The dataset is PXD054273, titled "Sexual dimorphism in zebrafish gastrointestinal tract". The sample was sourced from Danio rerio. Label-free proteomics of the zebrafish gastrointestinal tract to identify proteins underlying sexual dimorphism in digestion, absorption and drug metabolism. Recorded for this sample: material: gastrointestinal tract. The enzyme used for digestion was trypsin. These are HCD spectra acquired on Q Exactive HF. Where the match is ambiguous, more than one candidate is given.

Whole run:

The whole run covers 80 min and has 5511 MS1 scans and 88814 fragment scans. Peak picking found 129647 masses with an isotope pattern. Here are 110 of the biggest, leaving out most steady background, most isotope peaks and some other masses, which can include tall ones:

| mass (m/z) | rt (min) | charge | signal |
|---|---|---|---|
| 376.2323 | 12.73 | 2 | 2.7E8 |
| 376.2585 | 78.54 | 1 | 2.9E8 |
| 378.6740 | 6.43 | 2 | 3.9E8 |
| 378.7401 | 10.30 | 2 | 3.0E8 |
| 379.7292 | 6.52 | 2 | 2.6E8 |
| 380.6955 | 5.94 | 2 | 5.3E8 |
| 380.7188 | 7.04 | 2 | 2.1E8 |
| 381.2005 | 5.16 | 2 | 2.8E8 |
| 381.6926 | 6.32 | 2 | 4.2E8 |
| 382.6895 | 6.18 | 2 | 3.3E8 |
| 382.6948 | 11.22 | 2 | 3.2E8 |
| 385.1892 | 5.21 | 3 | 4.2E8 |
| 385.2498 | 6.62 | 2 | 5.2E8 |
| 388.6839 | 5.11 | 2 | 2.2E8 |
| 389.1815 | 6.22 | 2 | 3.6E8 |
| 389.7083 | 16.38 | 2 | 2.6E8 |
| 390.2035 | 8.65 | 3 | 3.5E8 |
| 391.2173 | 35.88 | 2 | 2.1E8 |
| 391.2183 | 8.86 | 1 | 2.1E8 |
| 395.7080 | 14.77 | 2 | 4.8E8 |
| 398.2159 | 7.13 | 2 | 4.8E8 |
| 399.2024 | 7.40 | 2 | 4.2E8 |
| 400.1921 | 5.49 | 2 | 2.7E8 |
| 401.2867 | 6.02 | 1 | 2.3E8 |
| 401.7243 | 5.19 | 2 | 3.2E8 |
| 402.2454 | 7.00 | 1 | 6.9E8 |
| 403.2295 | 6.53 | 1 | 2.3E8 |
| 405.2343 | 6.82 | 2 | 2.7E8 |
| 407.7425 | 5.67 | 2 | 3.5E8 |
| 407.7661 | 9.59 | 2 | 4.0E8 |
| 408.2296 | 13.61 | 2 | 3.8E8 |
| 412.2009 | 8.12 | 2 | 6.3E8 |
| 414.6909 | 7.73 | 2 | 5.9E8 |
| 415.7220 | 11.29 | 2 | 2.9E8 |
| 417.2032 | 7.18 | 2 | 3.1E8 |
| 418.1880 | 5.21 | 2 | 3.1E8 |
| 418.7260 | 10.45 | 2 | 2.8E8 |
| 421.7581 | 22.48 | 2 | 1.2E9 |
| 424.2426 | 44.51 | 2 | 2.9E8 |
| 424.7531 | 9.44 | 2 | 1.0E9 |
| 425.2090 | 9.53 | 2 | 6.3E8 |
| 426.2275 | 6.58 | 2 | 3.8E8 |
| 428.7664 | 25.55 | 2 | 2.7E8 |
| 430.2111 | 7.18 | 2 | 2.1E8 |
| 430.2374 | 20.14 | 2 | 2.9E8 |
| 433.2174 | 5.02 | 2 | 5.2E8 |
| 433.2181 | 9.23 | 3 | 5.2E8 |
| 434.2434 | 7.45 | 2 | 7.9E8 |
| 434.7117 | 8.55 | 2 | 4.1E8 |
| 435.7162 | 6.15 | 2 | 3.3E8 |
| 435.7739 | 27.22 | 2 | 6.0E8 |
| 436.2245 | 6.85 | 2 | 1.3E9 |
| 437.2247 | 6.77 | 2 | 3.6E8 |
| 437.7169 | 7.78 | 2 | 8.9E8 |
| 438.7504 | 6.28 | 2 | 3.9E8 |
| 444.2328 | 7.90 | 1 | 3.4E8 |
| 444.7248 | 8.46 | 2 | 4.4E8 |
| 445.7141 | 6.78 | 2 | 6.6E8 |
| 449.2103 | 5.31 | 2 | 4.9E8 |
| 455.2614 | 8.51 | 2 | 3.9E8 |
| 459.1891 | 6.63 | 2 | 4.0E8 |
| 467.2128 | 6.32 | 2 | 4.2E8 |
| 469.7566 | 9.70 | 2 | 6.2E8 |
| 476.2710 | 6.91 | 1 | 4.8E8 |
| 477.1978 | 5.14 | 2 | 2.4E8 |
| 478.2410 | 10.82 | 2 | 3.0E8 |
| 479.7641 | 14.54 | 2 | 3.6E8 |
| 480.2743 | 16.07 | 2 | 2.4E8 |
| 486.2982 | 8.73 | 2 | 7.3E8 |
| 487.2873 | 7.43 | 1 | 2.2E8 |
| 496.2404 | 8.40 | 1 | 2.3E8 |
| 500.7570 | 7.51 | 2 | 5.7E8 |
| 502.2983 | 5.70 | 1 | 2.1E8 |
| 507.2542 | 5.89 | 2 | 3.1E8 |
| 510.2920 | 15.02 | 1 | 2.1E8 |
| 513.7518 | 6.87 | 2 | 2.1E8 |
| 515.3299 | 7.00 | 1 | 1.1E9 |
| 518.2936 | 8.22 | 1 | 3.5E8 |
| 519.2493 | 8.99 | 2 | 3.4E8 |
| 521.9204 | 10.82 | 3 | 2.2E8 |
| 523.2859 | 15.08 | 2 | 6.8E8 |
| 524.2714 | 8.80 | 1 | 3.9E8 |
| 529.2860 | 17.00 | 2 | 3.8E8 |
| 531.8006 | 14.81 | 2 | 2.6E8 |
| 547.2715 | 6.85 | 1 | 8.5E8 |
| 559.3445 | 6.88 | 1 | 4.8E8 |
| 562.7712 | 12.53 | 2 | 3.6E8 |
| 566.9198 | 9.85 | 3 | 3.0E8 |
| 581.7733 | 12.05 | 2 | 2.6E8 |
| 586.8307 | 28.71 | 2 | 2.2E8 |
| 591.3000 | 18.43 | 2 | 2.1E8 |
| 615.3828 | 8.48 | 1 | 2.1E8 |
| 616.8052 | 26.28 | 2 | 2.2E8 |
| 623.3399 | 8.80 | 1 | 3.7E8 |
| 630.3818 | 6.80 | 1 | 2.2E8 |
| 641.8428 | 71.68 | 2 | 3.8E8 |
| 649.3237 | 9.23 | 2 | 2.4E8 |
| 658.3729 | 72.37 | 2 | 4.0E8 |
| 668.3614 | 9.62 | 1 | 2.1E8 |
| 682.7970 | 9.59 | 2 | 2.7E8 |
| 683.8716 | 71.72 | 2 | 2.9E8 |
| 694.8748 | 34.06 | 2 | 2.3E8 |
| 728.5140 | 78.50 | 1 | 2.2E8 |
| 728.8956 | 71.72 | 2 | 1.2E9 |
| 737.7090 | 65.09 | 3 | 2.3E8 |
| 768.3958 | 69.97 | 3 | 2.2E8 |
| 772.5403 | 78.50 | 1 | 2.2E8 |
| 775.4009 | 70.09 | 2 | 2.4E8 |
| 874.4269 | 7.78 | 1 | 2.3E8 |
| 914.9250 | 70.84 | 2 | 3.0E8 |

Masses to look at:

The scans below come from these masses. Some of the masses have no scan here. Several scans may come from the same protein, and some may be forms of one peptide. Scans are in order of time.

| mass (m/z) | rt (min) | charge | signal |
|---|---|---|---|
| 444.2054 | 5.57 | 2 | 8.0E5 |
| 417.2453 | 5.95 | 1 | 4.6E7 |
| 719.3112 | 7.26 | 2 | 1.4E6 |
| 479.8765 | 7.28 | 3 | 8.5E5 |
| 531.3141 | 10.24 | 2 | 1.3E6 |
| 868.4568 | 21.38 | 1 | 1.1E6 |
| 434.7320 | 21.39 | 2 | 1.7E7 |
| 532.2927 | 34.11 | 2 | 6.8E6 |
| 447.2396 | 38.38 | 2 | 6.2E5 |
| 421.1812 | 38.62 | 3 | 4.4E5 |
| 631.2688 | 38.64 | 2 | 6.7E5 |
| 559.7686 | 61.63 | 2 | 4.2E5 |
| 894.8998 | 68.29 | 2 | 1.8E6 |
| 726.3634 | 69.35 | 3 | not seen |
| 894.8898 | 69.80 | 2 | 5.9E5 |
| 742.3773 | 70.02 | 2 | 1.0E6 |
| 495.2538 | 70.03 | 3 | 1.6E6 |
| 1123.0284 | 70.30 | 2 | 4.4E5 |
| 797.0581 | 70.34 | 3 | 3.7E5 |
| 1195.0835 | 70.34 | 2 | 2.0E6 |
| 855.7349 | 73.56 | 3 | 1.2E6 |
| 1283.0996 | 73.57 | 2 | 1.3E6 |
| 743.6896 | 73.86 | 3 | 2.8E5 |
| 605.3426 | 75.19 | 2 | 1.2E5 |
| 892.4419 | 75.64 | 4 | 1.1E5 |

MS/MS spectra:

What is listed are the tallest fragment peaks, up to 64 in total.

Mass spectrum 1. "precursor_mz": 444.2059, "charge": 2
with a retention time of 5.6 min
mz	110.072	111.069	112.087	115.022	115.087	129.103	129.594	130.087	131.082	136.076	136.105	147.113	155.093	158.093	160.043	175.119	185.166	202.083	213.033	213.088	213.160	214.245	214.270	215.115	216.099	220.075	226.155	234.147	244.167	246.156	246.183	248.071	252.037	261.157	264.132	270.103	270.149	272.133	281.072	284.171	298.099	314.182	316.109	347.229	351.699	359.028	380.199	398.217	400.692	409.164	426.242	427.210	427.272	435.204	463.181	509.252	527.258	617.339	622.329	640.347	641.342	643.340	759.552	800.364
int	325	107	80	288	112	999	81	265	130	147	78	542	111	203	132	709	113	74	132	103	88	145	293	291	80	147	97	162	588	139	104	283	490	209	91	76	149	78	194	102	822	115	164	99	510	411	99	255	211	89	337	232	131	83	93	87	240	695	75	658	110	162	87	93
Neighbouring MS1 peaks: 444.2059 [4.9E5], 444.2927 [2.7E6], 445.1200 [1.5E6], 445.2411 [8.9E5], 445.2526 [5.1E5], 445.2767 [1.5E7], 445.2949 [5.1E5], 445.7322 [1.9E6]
Fragment annotation: 147.113 [y1]; 261.157 [y3]; 398.217 [y4]; 527.258 [y5]; 264.132 [y5 2+]; 640.347 [y6]; 800.364 [y7]; 400.692 [y7 2+]; 248.071 [b2]; 129.103 [y1-H2O]; 130.087 [y1-NH3]; 509.252 [y5-H2O]; 622.329 [y6-H2O]; 220.075 [a2]; 435.204 [prec-H2O 2+]; 110.072 [Imm-H]
Candidate peptides:
1. SC[+57.0215]LEHGGK | 99%

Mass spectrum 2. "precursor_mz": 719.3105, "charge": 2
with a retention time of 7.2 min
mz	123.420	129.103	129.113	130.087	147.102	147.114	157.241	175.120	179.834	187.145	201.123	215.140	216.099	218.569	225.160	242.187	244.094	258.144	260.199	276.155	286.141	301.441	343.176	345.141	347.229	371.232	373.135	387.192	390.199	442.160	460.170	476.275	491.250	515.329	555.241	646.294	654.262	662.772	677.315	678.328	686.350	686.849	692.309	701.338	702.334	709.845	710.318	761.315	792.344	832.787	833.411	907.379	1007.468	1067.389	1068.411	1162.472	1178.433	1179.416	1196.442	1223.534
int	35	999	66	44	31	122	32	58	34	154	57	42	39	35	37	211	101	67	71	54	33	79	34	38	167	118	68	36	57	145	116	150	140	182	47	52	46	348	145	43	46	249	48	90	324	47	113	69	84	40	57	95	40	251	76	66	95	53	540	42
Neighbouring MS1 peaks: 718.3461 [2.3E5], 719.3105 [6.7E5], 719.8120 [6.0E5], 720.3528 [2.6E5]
Fragment annotation: 147.114 [y1]; 276.155 [y2]; 390.199 [y3]; 491.250 [y4]; 677.315 [y6]; 792.344 [y7]; 907.379 [y8]; 1067.389 [y9]; 1196.442 [y10]; 662.772 [y11 2+]; 242.187 [b2]; 371.232 [b3]; 646.294 [b5]; 761.315 [b6]; 1162.472 [b10]; 129.103 [y1-H2O]; 130.087 [y1-NH3]; 258.144 [y2-H2O]; 1178.433 [y10-H2O]; 1179.416 [y10-NH3]; 654.262 [y11-NH3 2+]; 225.160 [b2-NH3]; 710.318 [prec-H2O 2+]; 216.099 [internal-TN]; 244.094 [internal-NE]; 345.141 [internal-ETN]
Candidate peptides:
1. LKEC[+57.0215]DDGETNEK | 99%

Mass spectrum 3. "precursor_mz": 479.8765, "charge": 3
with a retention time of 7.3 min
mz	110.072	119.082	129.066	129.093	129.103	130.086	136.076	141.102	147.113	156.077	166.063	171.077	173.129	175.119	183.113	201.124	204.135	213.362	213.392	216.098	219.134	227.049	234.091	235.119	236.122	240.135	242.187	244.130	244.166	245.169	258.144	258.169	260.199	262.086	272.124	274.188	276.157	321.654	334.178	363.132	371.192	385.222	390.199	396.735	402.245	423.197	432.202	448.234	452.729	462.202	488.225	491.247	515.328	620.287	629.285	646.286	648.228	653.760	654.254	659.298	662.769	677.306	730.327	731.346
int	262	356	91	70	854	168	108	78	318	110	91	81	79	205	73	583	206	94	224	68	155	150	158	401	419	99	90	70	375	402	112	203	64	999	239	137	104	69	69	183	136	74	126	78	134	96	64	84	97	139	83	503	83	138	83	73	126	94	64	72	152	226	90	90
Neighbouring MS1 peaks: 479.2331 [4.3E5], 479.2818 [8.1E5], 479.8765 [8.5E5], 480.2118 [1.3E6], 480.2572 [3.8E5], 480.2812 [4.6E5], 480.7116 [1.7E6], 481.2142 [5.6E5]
Same neutral mass as scan 2, at another charge and at about the same time. The peaks in common include scan 2's b2, b5, y1, y2, y3, y4, y6 and y11 2+.
Fragment annotation: 147.113 [y1]; 276.157 [y2]; 390.199 [y3]; 491.247 [y4]; 620.287 [y5]; 677.306 [y6]; 662.769 [y11 2+]; 242.187 [b2]; 646.286 [b5]; 129.103 [y1-H2O]; 130.086 [y1-NH3]; 258.144 [y2-H2O]; 659.298 [y6-H2O]; 653.760 [y11-H2O 2+]; 654.254 [y11-NH3 2+]
Candidate peptides:
1. LKEC[+57.0215]DDGETNEK | 99%

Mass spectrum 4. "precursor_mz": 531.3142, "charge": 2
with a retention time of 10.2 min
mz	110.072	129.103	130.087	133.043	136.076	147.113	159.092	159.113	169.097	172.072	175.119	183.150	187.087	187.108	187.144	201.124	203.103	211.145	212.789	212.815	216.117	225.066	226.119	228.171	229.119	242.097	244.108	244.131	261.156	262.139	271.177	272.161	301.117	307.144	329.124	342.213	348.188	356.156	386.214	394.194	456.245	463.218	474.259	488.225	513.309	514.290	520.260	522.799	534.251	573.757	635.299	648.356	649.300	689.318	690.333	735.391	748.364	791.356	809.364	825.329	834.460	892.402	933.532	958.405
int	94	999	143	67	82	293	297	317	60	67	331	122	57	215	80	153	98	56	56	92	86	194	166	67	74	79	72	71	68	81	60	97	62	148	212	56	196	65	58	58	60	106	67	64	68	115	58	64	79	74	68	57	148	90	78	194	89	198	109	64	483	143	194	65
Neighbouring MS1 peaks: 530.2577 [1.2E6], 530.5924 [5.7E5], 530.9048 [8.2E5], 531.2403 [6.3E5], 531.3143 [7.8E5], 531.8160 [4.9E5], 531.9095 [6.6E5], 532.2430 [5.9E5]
Fragment annotation: 147.113 [y1]; 262.139 [y2]; 648.356 [y6]; 735.391 [y7]; 834.460 [y8]; 933.532 [y9]; 228.171 [b2]; 129.103 [y1-H2O]; 130.087 [y1-NH3]; 244.131 [y2-H2O]; 272.161 [y5-H2O 2+]; 211.145 [b2-NH3]; 342.213 [b7-H2O 2+]; 522.799 [prec-NH3 2+]
Candidate peptides:
1. KVVSSSIVDK | 99%

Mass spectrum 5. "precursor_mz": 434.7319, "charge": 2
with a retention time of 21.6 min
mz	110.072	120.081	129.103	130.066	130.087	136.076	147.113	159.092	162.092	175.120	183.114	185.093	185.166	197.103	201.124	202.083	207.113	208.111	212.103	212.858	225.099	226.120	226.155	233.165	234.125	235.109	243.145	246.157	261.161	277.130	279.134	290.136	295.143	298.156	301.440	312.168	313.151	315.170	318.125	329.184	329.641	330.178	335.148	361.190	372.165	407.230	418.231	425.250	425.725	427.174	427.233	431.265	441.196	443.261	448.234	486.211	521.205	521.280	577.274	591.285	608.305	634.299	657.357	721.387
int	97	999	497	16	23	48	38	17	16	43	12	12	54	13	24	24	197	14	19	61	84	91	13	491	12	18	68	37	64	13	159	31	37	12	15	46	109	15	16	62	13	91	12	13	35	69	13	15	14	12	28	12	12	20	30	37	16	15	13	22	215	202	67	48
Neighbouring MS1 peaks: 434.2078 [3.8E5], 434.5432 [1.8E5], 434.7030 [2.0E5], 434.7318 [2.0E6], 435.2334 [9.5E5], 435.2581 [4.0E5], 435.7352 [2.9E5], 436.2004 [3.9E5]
Fragment annotation: 279.134 [y2]; 407.230 [y3]; 521.280 [y4]; 608.305 [y5]; 721.387 [y6]; 261.161 [b2]; 591.285 [y5-NH3]; 330.178 [b3-H2O]; 233.165 [a2]; 425.725 [prec-H2O 2+]; 183.114 [internal-LS-H2O]; 201.124 [internal-LS]; 202.083 [internal-SN]; 226.155 [internal-KP]; 243.145 [internal-NK]; 315.170 [internal-LSN]; 427.233 [internal-SNKP]; 443.261 [internal-LSNK]; 120.081 [Imm-F]; 136.076 [Imm-Y]
Candidate peptides:
1. FLSNKPY | 98%

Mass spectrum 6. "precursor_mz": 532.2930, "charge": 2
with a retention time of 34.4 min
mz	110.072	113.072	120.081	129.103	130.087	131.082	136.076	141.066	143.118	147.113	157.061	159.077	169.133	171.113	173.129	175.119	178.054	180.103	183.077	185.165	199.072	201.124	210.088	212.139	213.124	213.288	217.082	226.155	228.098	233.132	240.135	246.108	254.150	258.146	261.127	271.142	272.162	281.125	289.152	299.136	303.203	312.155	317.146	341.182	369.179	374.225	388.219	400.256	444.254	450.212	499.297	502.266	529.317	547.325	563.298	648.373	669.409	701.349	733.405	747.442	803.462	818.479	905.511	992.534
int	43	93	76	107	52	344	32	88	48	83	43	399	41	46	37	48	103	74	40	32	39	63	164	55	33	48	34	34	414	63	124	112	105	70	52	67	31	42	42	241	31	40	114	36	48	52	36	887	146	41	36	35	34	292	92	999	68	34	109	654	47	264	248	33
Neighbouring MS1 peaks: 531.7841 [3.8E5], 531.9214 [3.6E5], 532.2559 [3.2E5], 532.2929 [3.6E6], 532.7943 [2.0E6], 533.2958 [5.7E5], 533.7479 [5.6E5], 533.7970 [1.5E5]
Fragment annotation: 147.113 [y1]; 303.203 [y3]; 400.256 [y4]; 547.325 [y5]; 648.373 [y6]; 747.442 [y7]; 374.225 [y7 2+]; 818.479 [y8]; 905.511 [y9]; 992.534 [y10]; 159.077 [b2]; 246.108 [b3]; 317.146 [b4]; 129.103 [y1-H2O]; 130.087 [y1-NH3]; 444.254 [y9-H2O 2+]; 141.066 [b2-H2O]; 228.098 [b3-H2O]; 299.136 [b4-H2O]; 131.082 [a2]; 289.152 [a4]; 143.118 [internal-AV-CO]; 171.113 [internal-AV]; 173.129 [internal-VT-CO]; 201.124 [internal-VT]; 240.135 [internal-SAV-H2O]; 254.150 [internal-PGV]; 258.146 [internal-SAV]; 272.162 [internal-AVT]; 120.081 [Imm-F]
Candidate peptides:
1. ASSAVTFPGVK | 99%

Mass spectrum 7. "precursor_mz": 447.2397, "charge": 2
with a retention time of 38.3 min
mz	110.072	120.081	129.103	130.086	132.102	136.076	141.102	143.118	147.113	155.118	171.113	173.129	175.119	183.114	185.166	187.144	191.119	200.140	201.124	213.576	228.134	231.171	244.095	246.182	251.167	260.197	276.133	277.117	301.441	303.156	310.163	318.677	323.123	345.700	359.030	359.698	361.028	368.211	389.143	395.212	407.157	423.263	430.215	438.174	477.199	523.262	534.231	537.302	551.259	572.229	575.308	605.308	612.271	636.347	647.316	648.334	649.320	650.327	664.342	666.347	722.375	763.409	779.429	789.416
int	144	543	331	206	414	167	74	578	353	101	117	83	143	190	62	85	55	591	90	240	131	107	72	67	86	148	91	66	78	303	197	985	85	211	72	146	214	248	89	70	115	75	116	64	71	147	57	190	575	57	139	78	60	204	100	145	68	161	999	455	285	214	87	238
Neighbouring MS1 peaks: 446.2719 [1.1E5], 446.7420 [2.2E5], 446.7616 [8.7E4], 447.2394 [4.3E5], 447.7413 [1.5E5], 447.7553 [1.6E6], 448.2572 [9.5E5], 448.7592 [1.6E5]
Fragment annotation: 147.113 [y1]; 260.197 [y2]; 423.263 [y3]; 537.302 [y4]; 666.347 [y5]; 779.429 [y6]; 228.134 [b2]; 129.103 [y1-H2O]; 130.086 [y1-NH3]; 648.334 [y5-H2O]; 649.320 [y5-NH3]; 200.140 [a2]; 389.143 [internal-ENY-H2O]; 407.157 [internal-ENY]; 136.076 [Imm-Y]
Candidate peptides:
1. NLENYLK | 98%

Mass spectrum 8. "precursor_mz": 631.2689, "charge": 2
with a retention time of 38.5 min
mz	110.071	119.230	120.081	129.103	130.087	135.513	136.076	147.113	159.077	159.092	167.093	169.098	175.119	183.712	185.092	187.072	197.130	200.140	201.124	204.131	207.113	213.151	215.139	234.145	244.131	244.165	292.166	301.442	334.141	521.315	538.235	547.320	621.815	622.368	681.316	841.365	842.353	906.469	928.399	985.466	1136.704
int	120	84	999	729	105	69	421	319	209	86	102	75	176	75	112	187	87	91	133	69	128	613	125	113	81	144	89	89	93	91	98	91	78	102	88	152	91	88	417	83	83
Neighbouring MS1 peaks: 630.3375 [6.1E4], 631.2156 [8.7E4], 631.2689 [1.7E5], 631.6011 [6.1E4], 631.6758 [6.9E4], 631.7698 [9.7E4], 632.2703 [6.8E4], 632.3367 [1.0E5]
Fragment annotation: 147.113 [y1]; 234.145 [y2]; 841.365 [y6]; 928.399 [y7]; 538.235 [y8 2+]; 187.072 [b2]; 334.141 [b3]; 129.103 [y1-H2O]; 130.087 [y1-NH3]; 159.077 [a2]; 110.071 [Imm-H]; 120.081 [Imm-F]; 136.076 [Imm-Y]
Candidate peptides:
1. DAFSC[+57.0215]FHYSK | 99%

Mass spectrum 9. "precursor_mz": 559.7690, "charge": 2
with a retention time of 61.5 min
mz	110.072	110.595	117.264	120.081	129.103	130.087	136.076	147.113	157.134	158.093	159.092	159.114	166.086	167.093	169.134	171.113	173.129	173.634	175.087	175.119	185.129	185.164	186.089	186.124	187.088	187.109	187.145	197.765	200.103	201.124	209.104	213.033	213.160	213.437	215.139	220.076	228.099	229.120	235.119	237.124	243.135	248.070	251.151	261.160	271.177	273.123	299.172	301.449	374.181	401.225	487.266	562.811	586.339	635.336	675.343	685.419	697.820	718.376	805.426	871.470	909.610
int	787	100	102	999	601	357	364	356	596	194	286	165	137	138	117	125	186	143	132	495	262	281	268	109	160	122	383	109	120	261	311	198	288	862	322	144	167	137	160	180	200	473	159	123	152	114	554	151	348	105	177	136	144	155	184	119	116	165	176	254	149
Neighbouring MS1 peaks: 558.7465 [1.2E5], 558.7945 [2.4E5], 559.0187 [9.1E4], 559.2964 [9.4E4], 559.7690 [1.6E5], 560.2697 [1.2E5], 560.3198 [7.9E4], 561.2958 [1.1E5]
Fragment annotation: 166.086 [y1]; 237.124 [y2]; 374.181 [y3]; 487.266 [y4]; 586.339 [y5]; 871.470 [y8]; 248.070 [b2]; 220.076 [a2]; 110.072 [Imm-H]; 120.081 [Imm-F]
Candidate peptides:
1. SC[+57.0215]ADVVLHAF | 90%

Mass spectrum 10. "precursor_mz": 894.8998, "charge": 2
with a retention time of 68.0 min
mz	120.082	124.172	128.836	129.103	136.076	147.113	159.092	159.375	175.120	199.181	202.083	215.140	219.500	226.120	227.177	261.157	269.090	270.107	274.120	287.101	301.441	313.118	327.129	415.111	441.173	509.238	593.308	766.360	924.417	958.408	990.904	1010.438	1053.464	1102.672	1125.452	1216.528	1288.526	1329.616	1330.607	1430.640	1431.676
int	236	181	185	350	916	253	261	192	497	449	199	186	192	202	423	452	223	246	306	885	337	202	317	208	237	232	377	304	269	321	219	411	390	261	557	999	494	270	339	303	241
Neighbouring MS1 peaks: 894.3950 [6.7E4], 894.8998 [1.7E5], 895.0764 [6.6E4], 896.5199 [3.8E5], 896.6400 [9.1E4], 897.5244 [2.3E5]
Fragment annotation: 147.113 [y1]; 261.157 [y2]; 924.417 [y7]; 1053.464 [y8]; 1216.528 [y9]; 1329.616 [y10]; 1430.640 [y11]; 287.101 [b3]; 129.103 [y1-H2O]; 269.090 [b3-H2O]; 441.173 [b5-H2O]; 202.083 [a2]; 215.140 [internal-TL]; 274.120 [internal-SW]; 120.082 [Imm-F]; 136.076 [Imm-Y]; 159.092 [Imm-W]
Candidate peptides:
1. DNGATLYENEFSWNK at M+1 | 99%

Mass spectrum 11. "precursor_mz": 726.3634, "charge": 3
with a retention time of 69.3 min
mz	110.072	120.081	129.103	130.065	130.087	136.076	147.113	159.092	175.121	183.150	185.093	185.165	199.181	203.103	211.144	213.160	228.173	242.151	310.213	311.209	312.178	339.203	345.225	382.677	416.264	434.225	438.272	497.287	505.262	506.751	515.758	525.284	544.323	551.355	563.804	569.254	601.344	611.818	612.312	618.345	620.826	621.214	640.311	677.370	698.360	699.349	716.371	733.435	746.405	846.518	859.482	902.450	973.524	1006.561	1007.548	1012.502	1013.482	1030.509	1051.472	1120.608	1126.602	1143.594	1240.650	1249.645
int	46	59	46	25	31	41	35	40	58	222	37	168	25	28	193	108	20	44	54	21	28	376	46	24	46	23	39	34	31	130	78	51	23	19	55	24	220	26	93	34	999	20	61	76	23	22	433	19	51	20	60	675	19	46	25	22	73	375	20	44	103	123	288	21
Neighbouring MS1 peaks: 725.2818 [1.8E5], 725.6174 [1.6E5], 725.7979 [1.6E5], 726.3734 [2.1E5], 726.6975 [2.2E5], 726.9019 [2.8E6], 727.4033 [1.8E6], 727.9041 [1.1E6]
Fragment annotation: no assignments
Candidate peptides: no reliable match

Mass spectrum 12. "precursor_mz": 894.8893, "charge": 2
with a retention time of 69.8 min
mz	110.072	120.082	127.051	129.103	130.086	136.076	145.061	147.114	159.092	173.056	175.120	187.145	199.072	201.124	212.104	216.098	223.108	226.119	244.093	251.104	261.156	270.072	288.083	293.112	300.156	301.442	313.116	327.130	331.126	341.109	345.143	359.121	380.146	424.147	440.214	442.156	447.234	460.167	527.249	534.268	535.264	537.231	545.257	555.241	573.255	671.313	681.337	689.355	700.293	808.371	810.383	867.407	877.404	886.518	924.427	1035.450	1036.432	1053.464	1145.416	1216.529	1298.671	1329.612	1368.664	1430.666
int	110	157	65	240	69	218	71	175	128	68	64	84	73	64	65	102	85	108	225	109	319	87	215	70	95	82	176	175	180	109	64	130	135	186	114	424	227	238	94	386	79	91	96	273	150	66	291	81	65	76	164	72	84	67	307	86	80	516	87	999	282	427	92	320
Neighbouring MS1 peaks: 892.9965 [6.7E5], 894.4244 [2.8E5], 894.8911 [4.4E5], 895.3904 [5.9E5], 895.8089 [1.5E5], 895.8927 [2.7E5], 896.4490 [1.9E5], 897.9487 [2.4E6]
Fragment annotation: 147.114 [y1]; 261.156 [y2]; 447.234 [y3]; 534.268 [y4]; 681.337 [y5]; 810.383 [y6]; 924.427 [y7]; 1053.464 [y8]; 1216.529 [y9]; 1329.612 [y10]; 1430.666 [y11]; 288.083 [b3]; 359.121 [b4]; 460.167 [b5]; 573.255 [b6]; 129.103 [y1-H2O]; 130.086 [y1-NH3]; 1035.450 [y8-H2O]; 1036.432 [y8-NH3]; 270.072 [b3-H2O]; 341.109 [b4-H2O]; 442.156 [b5-H2O]; 555.241 [b6-H2O]; 331.126 [a4]; 545.257 [a6]; 145.061 [internal-N[+0.9840]G-CO]; 173.056 [internal-N[+0.9840]G]; 216.098 [internal-EN-CO]; 244.093 [internal-EN]; 293.112 [internal-YE]; 345.143 [internal-N[+0.9840]GAT]; 120.082 [Imm-F]; 136.076 [Imm-Y]; 159.092 [Imm-W]
Candidate peptides:
1. DN[+0.9840]GATLYENEFSWNK | 98%

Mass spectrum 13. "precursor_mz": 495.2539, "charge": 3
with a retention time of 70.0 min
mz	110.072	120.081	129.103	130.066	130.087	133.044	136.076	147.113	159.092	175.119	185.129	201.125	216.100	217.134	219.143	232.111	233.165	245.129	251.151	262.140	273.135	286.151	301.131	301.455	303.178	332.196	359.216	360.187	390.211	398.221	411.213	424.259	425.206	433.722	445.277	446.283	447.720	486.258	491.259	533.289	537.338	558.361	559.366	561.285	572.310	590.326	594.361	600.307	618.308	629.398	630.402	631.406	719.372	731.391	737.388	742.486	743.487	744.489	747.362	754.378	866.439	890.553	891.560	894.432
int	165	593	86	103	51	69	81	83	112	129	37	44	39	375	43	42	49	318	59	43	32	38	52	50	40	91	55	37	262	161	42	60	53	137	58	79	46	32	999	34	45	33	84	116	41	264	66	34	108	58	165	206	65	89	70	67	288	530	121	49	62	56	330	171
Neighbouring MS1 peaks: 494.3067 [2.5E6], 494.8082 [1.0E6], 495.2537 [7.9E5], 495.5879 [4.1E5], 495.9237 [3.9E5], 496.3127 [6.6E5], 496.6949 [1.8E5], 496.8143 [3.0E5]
Fragment annotation: 175.119 [y1]; 303.178 [y2]; 390.211 [y3]; 491.259 [y4]; 590.326 [y5]; 737.388 [y6]; 398.221 [b3]; 561.285 [b4]; 747.362 [b5]; 894.432 [b6]; 447.720 [b6 2+]; 286.151 [y2-NH3]; 572.310 [y5-H2O]; 233.165 [a2]; 533.289 [a4]; 719.372 [a5]; 866.439 [a6]; 201.125 [internal-VT]; 216.100 [internal-SQ]; 251.151 [internal-LH]; 273.135 [internal-HY-CO]; 301.131 [internal-HY]; 110.072 [Imm-H]; 120.081 [Imm-F]; 136.076 [Imm-Y]; 159.092 [Imm-W]
Candidate peptides:
1. FLHYWFVTSQR | 99%

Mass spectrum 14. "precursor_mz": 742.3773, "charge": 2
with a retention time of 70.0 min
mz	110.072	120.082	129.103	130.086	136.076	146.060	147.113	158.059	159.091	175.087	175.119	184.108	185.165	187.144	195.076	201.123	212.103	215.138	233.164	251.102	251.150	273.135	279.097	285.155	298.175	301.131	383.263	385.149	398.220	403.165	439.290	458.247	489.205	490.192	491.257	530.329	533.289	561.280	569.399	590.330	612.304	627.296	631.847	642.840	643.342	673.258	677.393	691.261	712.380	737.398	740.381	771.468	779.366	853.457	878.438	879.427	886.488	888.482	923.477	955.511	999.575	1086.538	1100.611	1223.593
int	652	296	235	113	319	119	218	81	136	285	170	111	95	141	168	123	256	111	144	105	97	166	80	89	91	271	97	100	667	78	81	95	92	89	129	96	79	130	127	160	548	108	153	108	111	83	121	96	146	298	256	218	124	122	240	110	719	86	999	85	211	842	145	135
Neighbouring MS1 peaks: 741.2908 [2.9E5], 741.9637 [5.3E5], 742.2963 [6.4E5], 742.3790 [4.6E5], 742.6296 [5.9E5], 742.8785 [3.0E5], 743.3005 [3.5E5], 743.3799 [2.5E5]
The same neutral mass as scan 13, in a different charge state and at about the same time. The peaks in common include scan 13's b3, b4, y1, y4, y5 and y6.
Fragment annotation: 175.119 [y1]; 491.257 [y4]; 590.330 [y5]; 737.398 [y6]; 923.477 [y7]; 1086.538 [y8]; 1223.593 [y9]; 612.304 [y9 2+]; 398.220 [b3]; 561.280 [b4]; 233.164 [a2]; 533.289 [a4]; 201.123 [internal-VT]; 251.150 [internal-LH]; 273.135 [internal-HY-CO]; 301.131 [internal-HY]; 110.072 [Imm-H]; 120.082 [Imm-F]; 136.076 [Imm-Y]; 159.091 [Imm-W]
Candidate peptides:
1. FLHYWFVTSQR | 99%

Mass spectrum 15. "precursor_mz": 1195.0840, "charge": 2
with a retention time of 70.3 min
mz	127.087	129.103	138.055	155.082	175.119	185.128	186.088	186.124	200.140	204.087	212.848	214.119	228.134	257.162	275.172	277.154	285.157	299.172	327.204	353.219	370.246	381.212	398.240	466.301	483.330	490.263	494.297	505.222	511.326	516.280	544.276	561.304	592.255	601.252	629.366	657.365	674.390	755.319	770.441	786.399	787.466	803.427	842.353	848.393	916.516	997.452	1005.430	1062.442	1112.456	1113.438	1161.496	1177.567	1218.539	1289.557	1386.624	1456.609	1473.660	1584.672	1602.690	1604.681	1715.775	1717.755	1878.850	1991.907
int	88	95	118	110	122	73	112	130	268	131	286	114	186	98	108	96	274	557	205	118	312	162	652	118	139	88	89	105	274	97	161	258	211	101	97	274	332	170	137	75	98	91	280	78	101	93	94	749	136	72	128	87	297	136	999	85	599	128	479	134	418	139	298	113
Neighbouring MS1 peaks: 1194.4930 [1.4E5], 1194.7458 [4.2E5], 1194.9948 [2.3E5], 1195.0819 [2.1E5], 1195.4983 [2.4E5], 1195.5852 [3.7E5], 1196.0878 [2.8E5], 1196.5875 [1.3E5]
Fragment annotation: 275.172 [y2]; 505.222 [y4]; 592.255 [y5]; 755.319 [y6]; 842.353 [y7]; 1005.430 [y8]; 1062.442 [y9]; 1161.496 [y10]; 1218.539 [y11]; 1289.557 [y12]; 1386.624 [y13]; 1473.660 [y14]; 1602.690 [y15]; 1715.775 [y16]; 1878.850 [y17]; 1991.907 [y18]; 185.128 [b2]; 299.172 [b3]; 398.240 [b4]; 511.326 [b5]; 674.390 [b6]; 787.466 [b7]; 916.516 [b8]; 129.103 [y1-H2O]; 257.162 [y2-H2O]; 601.252 [y11-NH3 2+]; 1456.609 [y14-NH3]; 1584.672 [y15-H2O]; 381.212 [b4-NH3]; 494.297 [b5-NH3]; 657.365 [b6-NH3]; 770.441 [b7-NH3]; 370.246 [a4]; 483.330 [a5]; 186.088 [internal-AN]; 186.124 [internal-NV-CO]; 214.119 [internal-NV]; 228.134 [internal-AGV]; 277.154 [internal-LY]; 285.157 [internal-ANV]; 327.204 [internal-NVL]; 490.263 [internal-NVLY]
Candidate peptides:
1. IANVLYIESPAGVGYSYSDDQK | 99%

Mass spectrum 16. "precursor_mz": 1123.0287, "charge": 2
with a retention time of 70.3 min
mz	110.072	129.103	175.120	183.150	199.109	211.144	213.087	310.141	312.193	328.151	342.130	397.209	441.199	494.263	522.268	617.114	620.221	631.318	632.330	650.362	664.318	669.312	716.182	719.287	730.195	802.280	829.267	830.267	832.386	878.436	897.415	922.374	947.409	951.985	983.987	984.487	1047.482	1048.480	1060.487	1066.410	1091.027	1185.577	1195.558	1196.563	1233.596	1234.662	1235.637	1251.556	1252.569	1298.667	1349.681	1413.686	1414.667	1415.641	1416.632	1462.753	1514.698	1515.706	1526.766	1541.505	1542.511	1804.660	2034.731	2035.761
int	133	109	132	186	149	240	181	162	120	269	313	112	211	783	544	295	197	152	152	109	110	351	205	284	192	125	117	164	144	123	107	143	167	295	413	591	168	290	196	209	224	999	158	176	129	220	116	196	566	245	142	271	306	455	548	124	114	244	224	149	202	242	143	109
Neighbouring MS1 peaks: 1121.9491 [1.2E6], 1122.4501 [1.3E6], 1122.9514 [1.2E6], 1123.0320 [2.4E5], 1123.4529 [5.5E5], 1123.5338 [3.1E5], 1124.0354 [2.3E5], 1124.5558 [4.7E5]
Fragment annotation: 175.120 [y1]; 522.268 [y4]; 650.362 [y5]; 1185.577 [y10]; 1298.667 [y11]; 1413.686 [y12]; 1526.766 [y13]; 983.987 [y17 2+]; 620.221 [b5]; 719.287 [b6]; 947.409 [b8]; 1060.487 [b9]; 1234.662 [y11-CH4SO]; 1349.681 [y12-CH4SO]; 951.985 [y17-CH4SO 2+]; 1091.027 [prec-CH4SO 2+]; 342.130 [internal-PDE]; 441.199 [internal-PDEV]; 664.318 [internal-PGM[+15.9949]SFK]; 669.312 [internal-PDEVLD]; 984.487 [y17 2+ 13C]
Candidate peptides:
1. YDPDEVLDLPGM[+15.9949]SFKPSYR | 60%
2. YDPDEVLDLP[+15.9949]GMSFKPSYR | 40%
Localization is not certain.

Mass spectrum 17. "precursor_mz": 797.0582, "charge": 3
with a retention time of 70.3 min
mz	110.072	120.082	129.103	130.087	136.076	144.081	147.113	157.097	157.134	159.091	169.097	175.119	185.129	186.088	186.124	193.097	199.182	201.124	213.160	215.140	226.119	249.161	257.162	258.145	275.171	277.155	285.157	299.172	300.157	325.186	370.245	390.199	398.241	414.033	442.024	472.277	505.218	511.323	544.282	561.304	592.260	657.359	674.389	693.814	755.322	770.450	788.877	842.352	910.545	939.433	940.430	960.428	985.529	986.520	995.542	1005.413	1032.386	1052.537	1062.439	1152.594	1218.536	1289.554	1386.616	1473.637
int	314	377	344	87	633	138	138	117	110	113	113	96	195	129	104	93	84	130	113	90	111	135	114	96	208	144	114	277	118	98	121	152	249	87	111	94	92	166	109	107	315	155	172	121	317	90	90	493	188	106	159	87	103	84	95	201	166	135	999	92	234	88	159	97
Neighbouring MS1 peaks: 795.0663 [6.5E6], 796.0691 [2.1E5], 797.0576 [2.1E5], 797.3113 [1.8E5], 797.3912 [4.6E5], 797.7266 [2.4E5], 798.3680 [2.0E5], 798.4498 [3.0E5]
The same neutral mass as scan 15, in a different charge state and at about the same time. The peaks in common include scan 15's y6, y7, y8, y9, y11, y12, y13 and y14.
Fragment annotation: 147.113 [y1]; 275.171 [y2]; 390.199 [y3]; 505.218 [y4]; 592.260 [y5]; 755.322 [y6]; 842.352 [y7]; 1005.413 [y8]; 1062.439 [y9]; 1218.536 [y11]; 1289.554 [y12]; 1386.616 [y13]; 693.814 [y13 2+]; 1473.637 [y14]; 185.129 [b2]; 299.172 [b3]; 398.241 [b4]; 511.323 [b5]; 674.389 [b6]; 129.103 [y1-H2O]; 130.087 [y1-NH3]; 257.162 [y2-H2O]; 258.145 [y2-NH3]; 657.359 [b6-NH3]; 770.450 [b7-NH3]; 985.529 [b9-H2O]; 986.520 [b9-NH3]; 157.134 [a2]; 370.245 [a4]; 157.097 [internal-GV]; 169.097 [internal-PA]; 186.088 [internal-AN]; 213.160 [internal-VL]; 226.119 [internal-PAG]; 249.161 [internal-LY-CO]; 277.155 [internal-LY]; 285.157 [internal-ANV]; 325.186 [internal-PAGV]; 136.076 [Imm-Y]
Candidate peptides:
1. IANVLYIESPAGVGYSYSDDQK | 99%

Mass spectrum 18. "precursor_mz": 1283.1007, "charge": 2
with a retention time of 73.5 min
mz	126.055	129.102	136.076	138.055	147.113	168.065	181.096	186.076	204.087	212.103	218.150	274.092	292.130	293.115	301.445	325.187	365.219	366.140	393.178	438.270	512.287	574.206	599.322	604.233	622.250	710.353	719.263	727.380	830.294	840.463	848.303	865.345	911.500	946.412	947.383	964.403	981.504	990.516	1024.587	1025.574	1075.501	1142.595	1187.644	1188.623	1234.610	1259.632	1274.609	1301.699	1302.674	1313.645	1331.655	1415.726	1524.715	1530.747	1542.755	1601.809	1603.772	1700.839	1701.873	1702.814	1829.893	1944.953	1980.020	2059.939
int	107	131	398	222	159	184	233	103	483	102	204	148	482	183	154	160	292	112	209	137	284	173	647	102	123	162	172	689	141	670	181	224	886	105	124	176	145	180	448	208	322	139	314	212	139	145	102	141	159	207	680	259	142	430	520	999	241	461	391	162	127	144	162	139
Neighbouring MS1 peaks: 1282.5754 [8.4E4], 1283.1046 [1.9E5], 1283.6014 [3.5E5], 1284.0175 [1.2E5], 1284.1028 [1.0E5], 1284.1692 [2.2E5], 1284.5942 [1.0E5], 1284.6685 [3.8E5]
Fragment annotation: 147.113 [y1]; 218.150 [y2]; 365.219 [y3]; 512.287 [y4]; 599.322 [y5]; 727.380 [y6]; 840.463 [y7]; 911.500 [y8]; 1024.587 [y9]; 1187.644 [y10]; 1301.699 [y11]; 1415.726 [y12]; 1530.747 [y13]; 1601.809 [y14]; 1829.893 [y16]; 292.130 [b2]; 393.178 [b3]; 622.250 [b5]; 865.345 [b7]; 964.403 [b8]; 129.102 [y1-H2O]; 710.353 [y6-NH3]; 604.233 [b5-H2O]; 719.263 [b6-NH3]; 848.303 [b7-NH3]; 947.383 [b8-NH3]; 136.076 [Imm-Y]
Candidate peptides:
1. YQTNDNEVADNNYLALQSFFAK | 99%

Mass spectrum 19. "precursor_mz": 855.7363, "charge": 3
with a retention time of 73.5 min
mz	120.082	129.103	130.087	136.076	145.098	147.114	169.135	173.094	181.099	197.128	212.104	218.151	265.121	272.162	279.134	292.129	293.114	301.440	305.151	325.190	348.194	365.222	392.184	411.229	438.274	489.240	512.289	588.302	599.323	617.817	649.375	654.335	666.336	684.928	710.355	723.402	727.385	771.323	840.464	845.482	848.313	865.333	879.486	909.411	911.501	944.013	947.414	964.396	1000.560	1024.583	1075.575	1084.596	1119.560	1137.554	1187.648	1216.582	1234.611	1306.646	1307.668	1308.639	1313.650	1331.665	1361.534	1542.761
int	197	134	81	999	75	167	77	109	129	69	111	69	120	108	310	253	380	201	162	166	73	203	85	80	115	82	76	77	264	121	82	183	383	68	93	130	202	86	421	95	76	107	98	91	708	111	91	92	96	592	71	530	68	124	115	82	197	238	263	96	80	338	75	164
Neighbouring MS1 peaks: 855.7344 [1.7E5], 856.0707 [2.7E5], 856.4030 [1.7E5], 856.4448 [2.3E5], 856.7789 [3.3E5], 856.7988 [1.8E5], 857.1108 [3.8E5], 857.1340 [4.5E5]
The same neutral mass as scan 18, at another charge and at about the same time. The peaks in common include that scan's y3, y4, y5, y6, y7, y8, y9 and y10.
Fragment annotation: 147.114 [y1]; 218.151 [y2]; 365.222 [y3]; 512.289 [y4]; 599.323 [y5]; 727.385 [y6]; 840.464 [y7]; 911.501 [y8]; 1024.583 [y9]; 1187.648 [y10]; 1137.554 [y20 2+]; 292.129 [b2]; 865.333 [b7]; 964.396 [b8]; 129.103 [y1-H2O]; 130.087 [y1-NH3]; 348.194 [y3-NH3]; 710.355 [y6-NH3]; 848.313 [b7-NH3]; 1361.534 [b12-NH3]; 120.082 [Imm-F]; 136.076 [Imm-Y]
Candidate peptides:
1. YQTNDNEVADNNYLALQSFFAK | 99%

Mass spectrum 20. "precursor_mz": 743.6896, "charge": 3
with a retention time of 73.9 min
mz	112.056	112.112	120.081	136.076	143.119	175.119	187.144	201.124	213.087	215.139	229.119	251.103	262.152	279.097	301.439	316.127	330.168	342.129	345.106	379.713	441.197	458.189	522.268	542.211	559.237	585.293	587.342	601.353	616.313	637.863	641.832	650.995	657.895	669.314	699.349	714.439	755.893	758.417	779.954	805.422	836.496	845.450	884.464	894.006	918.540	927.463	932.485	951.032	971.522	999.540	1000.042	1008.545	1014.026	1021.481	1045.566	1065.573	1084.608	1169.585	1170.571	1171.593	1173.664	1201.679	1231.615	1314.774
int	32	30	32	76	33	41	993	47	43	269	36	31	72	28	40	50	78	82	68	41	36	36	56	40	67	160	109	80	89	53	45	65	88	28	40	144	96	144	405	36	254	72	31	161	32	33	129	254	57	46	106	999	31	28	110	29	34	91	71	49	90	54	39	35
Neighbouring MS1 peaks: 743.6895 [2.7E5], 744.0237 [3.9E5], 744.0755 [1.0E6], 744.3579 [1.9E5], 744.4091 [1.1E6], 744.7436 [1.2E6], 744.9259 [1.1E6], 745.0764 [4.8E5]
Fragment annotation: 175.119 [y1]; 522.268 [y4]; 884.464 [y7]; 1169.585 [y10]; 585.293 [y10 2+]; 641.832 [y11 2+]; 699.349 [y12 2+]; 755.893 [y13 2+]; 805.422 [y14 2+]; 927.463 [y16 2+]; 650.995 [y17 3+]; 279.097 [b2]; 251.103 [a2]; 120.081 [Imm-F]; 136.076 [Imm-Y]
Candidate peptides:
1. YDPDEVLDLPGMSFKPSYR | 90%

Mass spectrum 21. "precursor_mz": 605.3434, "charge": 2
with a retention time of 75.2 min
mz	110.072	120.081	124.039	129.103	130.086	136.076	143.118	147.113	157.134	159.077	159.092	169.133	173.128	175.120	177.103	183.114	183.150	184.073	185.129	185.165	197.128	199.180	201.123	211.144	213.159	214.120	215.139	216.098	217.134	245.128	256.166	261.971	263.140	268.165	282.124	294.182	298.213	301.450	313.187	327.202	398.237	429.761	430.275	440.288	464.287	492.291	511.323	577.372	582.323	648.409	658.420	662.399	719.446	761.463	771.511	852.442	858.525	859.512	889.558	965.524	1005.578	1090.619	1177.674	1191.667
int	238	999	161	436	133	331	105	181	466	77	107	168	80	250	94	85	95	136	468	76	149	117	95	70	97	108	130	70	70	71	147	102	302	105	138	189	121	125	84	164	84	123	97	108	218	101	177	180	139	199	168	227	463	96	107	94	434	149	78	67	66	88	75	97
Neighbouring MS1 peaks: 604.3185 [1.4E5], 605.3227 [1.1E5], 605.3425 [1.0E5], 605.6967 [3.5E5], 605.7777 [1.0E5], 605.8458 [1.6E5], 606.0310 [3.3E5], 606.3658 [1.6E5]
Fragment annotation: 175.120 [y1]; 492.291 [y4]; 662.399 [y6]; 761.463 [y7]; 858.525 [y8]; 429.761 [y8 2+]; 1005.578 [y9]; 177.103 [a2]; 268.165 [internal-PVA]; 327.202 [internal-VAVG]; 120.081 [Imm-F]
Candidate peptides:
1. GFFPVAVGFIR | 99%

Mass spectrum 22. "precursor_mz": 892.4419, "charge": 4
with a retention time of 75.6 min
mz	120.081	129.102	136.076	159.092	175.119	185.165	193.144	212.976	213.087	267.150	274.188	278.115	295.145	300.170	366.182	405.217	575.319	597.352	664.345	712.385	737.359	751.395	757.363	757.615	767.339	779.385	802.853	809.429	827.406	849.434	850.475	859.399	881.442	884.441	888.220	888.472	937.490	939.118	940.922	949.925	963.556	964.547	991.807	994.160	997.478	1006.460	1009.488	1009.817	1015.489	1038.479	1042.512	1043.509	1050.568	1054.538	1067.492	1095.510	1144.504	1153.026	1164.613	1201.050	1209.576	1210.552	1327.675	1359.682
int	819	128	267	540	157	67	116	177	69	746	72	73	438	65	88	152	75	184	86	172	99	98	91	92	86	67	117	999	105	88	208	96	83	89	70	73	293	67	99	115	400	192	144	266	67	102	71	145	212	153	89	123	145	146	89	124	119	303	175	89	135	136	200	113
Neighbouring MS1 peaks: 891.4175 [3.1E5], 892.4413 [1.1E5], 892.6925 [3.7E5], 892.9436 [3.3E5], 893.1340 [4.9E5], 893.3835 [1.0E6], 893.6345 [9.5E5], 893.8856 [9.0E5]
Fragment annotation: 175.119 [y1]; 274.188 [y2]; 712.385 [y6]; 1042.512 [y9]; 1359.682 [y12]; 881.442 [y16 2+]; 1038.479 [y19 2+]; 1095.510 [y21 2+]; 1153.026 [y22 2+]; 1209.576 [y23 2+]; 213.087 [b2]; 751.395 [b7]; 850.475 [b8]; 963.556 [b9]; 575.319 [b10 2+]; 1144.504 [y22-NH3 2+]; 1201.050 [y23-NH3 2+]; 405.217 [internal-GFLS]; 120.081 [Imm-F]; 159.092 [Imm-W]
Candidate peptides:
1. DPVKDPVVLWLN[+0.9840]GGPGC[+57.0215]SSLDGFLSENGPFHVR | 90%

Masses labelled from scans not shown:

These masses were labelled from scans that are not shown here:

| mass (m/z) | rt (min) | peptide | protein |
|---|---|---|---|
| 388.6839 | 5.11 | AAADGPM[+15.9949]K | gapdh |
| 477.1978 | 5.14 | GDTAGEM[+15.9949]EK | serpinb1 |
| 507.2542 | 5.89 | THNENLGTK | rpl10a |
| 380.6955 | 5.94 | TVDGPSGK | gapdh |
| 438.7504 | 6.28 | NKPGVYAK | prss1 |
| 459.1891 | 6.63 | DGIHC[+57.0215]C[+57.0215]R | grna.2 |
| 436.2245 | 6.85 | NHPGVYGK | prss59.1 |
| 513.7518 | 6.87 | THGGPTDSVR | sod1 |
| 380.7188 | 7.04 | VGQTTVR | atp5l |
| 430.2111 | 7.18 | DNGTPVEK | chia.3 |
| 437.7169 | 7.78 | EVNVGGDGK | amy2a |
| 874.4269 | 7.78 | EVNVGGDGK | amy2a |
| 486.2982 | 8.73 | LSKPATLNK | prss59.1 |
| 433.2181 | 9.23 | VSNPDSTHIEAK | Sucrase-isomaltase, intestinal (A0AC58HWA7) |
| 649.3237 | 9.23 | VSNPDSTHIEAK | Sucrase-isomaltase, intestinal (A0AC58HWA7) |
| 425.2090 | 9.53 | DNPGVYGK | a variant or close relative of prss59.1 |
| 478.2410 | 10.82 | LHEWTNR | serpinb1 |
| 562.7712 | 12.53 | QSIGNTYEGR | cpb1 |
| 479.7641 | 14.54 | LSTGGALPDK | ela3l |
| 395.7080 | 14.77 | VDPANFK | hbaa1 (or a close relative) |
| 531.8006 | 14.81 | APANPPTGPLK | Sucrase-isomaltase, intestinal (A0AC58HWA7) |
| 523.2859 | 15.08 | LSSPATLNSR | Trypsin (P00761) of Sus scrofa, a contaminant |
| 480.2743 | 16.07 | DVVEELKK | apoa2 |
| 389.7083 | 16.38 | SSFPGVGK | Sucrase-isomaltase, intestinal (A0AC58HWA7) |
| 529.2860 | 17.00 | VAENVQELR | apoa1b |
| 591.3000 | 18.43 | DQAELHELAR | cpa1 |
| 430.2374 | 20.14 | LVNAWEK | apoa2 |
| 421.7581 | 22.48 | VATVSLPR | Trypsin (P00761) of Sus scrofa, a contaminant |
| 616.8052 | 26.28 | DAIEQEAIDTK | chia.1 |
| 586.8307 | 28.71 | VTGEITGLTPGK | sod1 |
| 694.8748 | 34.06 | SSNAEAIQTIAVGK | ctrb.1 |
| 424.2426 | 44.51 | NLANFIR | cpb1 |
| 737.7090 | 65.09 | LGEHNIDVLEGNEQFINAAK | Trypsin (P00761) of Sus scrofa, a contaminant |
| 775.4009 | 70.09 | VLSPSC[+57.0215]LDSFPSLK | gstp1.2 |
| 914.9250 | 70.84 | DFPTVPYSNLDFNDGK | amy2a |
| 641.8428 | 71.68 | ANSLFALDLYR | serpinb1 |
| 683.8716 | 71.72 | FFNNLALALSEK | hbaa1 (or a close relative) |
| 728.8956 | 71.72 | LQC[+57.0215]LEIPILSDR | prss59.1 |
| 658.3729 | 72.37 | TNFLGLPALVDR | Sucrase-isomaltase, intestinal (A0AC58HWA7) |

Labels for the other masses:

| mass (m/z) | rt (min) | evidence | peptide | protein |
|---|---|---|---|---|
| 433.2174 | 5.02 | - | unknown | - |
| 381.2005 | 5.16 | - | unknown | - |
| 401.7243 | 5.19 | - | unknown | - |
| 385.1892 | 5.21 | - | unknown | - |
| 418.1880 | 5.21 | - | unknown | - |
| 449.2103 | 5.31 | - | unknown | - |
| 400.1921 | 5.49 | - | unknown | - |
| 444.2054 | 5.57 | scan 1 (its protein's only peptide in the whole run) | SC[+57.0215]LEHGGK | vwf (rests on one peptide) |
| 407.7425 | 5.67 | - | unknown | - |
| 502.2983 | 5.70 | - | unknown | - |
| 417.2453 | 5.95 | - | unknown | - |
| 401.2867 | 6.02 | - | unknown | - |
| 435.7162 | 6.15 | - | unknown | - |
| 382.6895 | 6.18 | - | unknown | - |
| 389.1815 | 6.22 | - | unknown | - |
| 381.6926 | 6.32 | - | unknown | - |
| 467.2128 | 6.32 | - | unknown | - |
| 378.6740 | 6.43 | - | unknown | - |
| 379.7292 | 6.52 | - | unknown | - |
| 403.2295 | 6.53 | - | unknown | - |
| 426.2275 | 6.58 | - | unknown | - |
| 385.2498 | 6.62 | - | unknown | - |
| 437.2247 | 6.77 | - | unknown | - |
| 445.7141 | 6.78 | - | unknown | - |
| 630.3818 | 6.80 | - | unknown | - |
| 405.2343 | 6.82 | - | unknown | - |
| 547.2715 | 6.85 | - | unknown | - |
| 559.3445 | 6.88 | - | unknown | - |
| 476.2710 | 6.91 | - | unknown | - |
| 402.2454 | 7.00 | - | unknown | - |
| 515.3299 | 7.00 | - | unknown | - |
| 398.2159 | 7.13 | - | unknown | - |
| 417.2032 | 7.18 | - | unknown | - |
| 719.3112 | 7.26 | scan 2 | LKEC[+57.0215]DDGETNEK | slc43a2b |
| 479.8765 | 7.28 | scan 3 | LKEC[+57.0215]DDGETNEK | slc43a2b |
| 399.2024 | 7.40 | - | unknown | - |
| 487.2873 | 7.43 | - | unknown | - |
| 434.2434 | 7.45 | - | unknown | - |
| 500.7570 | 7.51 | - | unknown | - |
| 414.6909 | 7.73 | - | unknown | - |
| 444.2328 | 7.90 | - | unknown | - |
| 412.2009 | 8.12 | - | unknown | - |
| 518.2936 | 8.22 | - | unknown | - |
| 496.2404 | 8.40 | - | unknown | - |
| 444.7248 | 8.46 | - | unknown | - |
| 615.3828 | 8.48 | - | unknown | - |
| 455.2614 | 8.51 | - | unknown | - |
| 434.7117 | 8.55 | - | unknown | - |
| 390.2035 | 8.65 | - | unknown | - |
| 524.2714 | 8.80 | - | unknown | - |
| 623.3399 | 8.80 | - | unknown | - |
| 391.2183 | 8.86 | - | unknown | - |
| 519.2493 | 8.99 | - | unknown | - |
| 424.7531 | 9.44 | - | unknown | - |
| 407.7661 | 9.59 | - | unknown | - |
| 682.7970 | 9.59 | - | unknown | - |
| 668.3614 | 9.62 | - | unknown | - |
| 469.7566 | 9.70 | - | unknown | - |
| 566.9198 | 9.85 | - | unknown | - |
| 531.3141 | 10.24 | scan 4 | KVVSSSIVDK | psmc6 |
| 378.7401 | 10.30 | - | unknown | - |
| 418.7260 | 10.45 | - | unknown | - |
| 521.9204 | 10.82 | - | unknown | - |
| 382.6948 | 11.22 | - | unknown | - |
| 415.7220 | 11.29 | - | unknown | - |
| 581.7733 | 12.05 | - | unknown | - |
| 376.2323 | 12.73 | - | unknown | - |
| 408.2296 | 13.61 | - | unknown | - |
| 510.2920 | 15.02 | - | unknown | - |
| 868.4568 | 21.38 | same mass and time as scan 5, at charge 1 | FLSNKPY | si:ch211-122f10.4 |
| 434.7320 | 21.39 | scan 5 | FLSNKPY | si:ch211-122f10.4 |
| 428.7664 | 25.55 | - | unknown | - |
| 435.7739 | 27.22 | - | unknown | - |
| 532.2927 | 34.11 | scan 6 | ASSAVTFPGVK | slc43a2b |
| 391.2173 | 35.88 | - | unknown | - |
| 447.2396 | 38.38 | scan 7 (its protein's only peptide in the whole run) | NLENYLK | rbp2b (rests on one peptide) |
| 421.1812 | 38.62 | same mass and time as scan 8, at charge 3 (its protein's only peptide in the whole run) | DAFSC[+57.0215]FHYSK | chchd4 (rests on one peptide) |
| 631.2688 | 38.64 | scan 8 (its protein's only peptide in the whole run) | DAFSC[+57.0215]FHYSK | chchd4 (rests on one peptide) |
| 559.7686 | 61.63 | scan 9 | SC[+57.0215]ADVVLHAF | si:ch211-122f10.4 |
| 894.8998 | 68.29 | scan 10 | DNGATLYENEFSWNK at M+1 | si:ch211-122f10.4 |
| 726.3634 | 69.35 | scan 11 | unknown | - |
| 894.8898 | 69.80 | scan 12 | DN[+0.9840]GATLYENEFSWNK | si:ch211-122f10.4 |
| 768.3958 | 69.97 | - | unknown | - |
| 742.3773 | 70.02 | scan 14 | FLHYWFVTSQR | si:ch211-122f10.4 |
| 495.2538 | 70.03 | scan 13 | FLHYWFVTSQR | si:ch211-122f10.4 |
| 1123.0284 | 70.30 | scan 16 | YDPDEVLDLPGM[+15.9949]SFKPSYR (site uncertain) | si:ch211-122f10.4 |
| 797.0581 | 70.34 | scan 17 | IANVLYIESPAGVGYSYSDDQK | si:ch211-122f10.4 |
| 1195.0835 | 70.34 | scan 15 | IANVLYIESPAGVGYSYSDDQK | si:ch211-122f10.4 |
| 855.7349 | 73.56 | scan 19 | YQTNDNEVADNNYLALQSFFAK | si:ch211-122f10.4 |
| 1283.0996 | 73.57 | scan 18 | YQTNDNEVADNNYLALQSFFAK | si:ch211-122f10.4 |
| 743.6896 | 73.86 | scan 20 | YDPDEVLDLPGMSFKPSYR | si:ch211-122f10.4 |
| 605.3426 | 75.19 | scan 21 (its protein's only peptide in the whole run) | GFFPVAVGFIR | golt1bb (rests on one peptide) |
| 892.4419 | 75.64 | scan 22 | DPVKDPVVLWLN[+0.9840]GGPGC[+57.0215]SSLDGFLSENGPFHVR | si:ch211-122f10.4 |
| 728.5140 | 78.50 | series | probably a PEG-type polymer or detergent, one of a series with steps of C2H4O | - |
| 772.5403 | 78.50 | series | probably a PEG-type polymer or detergent, one of a series with steps of C2H4O | - |
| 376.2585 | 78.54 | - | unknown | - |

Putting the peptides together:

- Scans 2, 3 and 6: 2 peptides of Solute carrier family 43 member 2b isoform X1 (slc43a2b, A0ACD6B803). These scans cover residues 217-227 and 420-431 of its 598 residues.
- Scans 5, 9, 10, 12, 13, 14, 15, 16, 17, 18, 19, 20 and 22: 8 peptides of Carboxypeptidase (si:ch211-122f10.4, F1QYP6). These scans cover residues 22-40, 53-155, 249-258 and 451-457 of its 457 residues.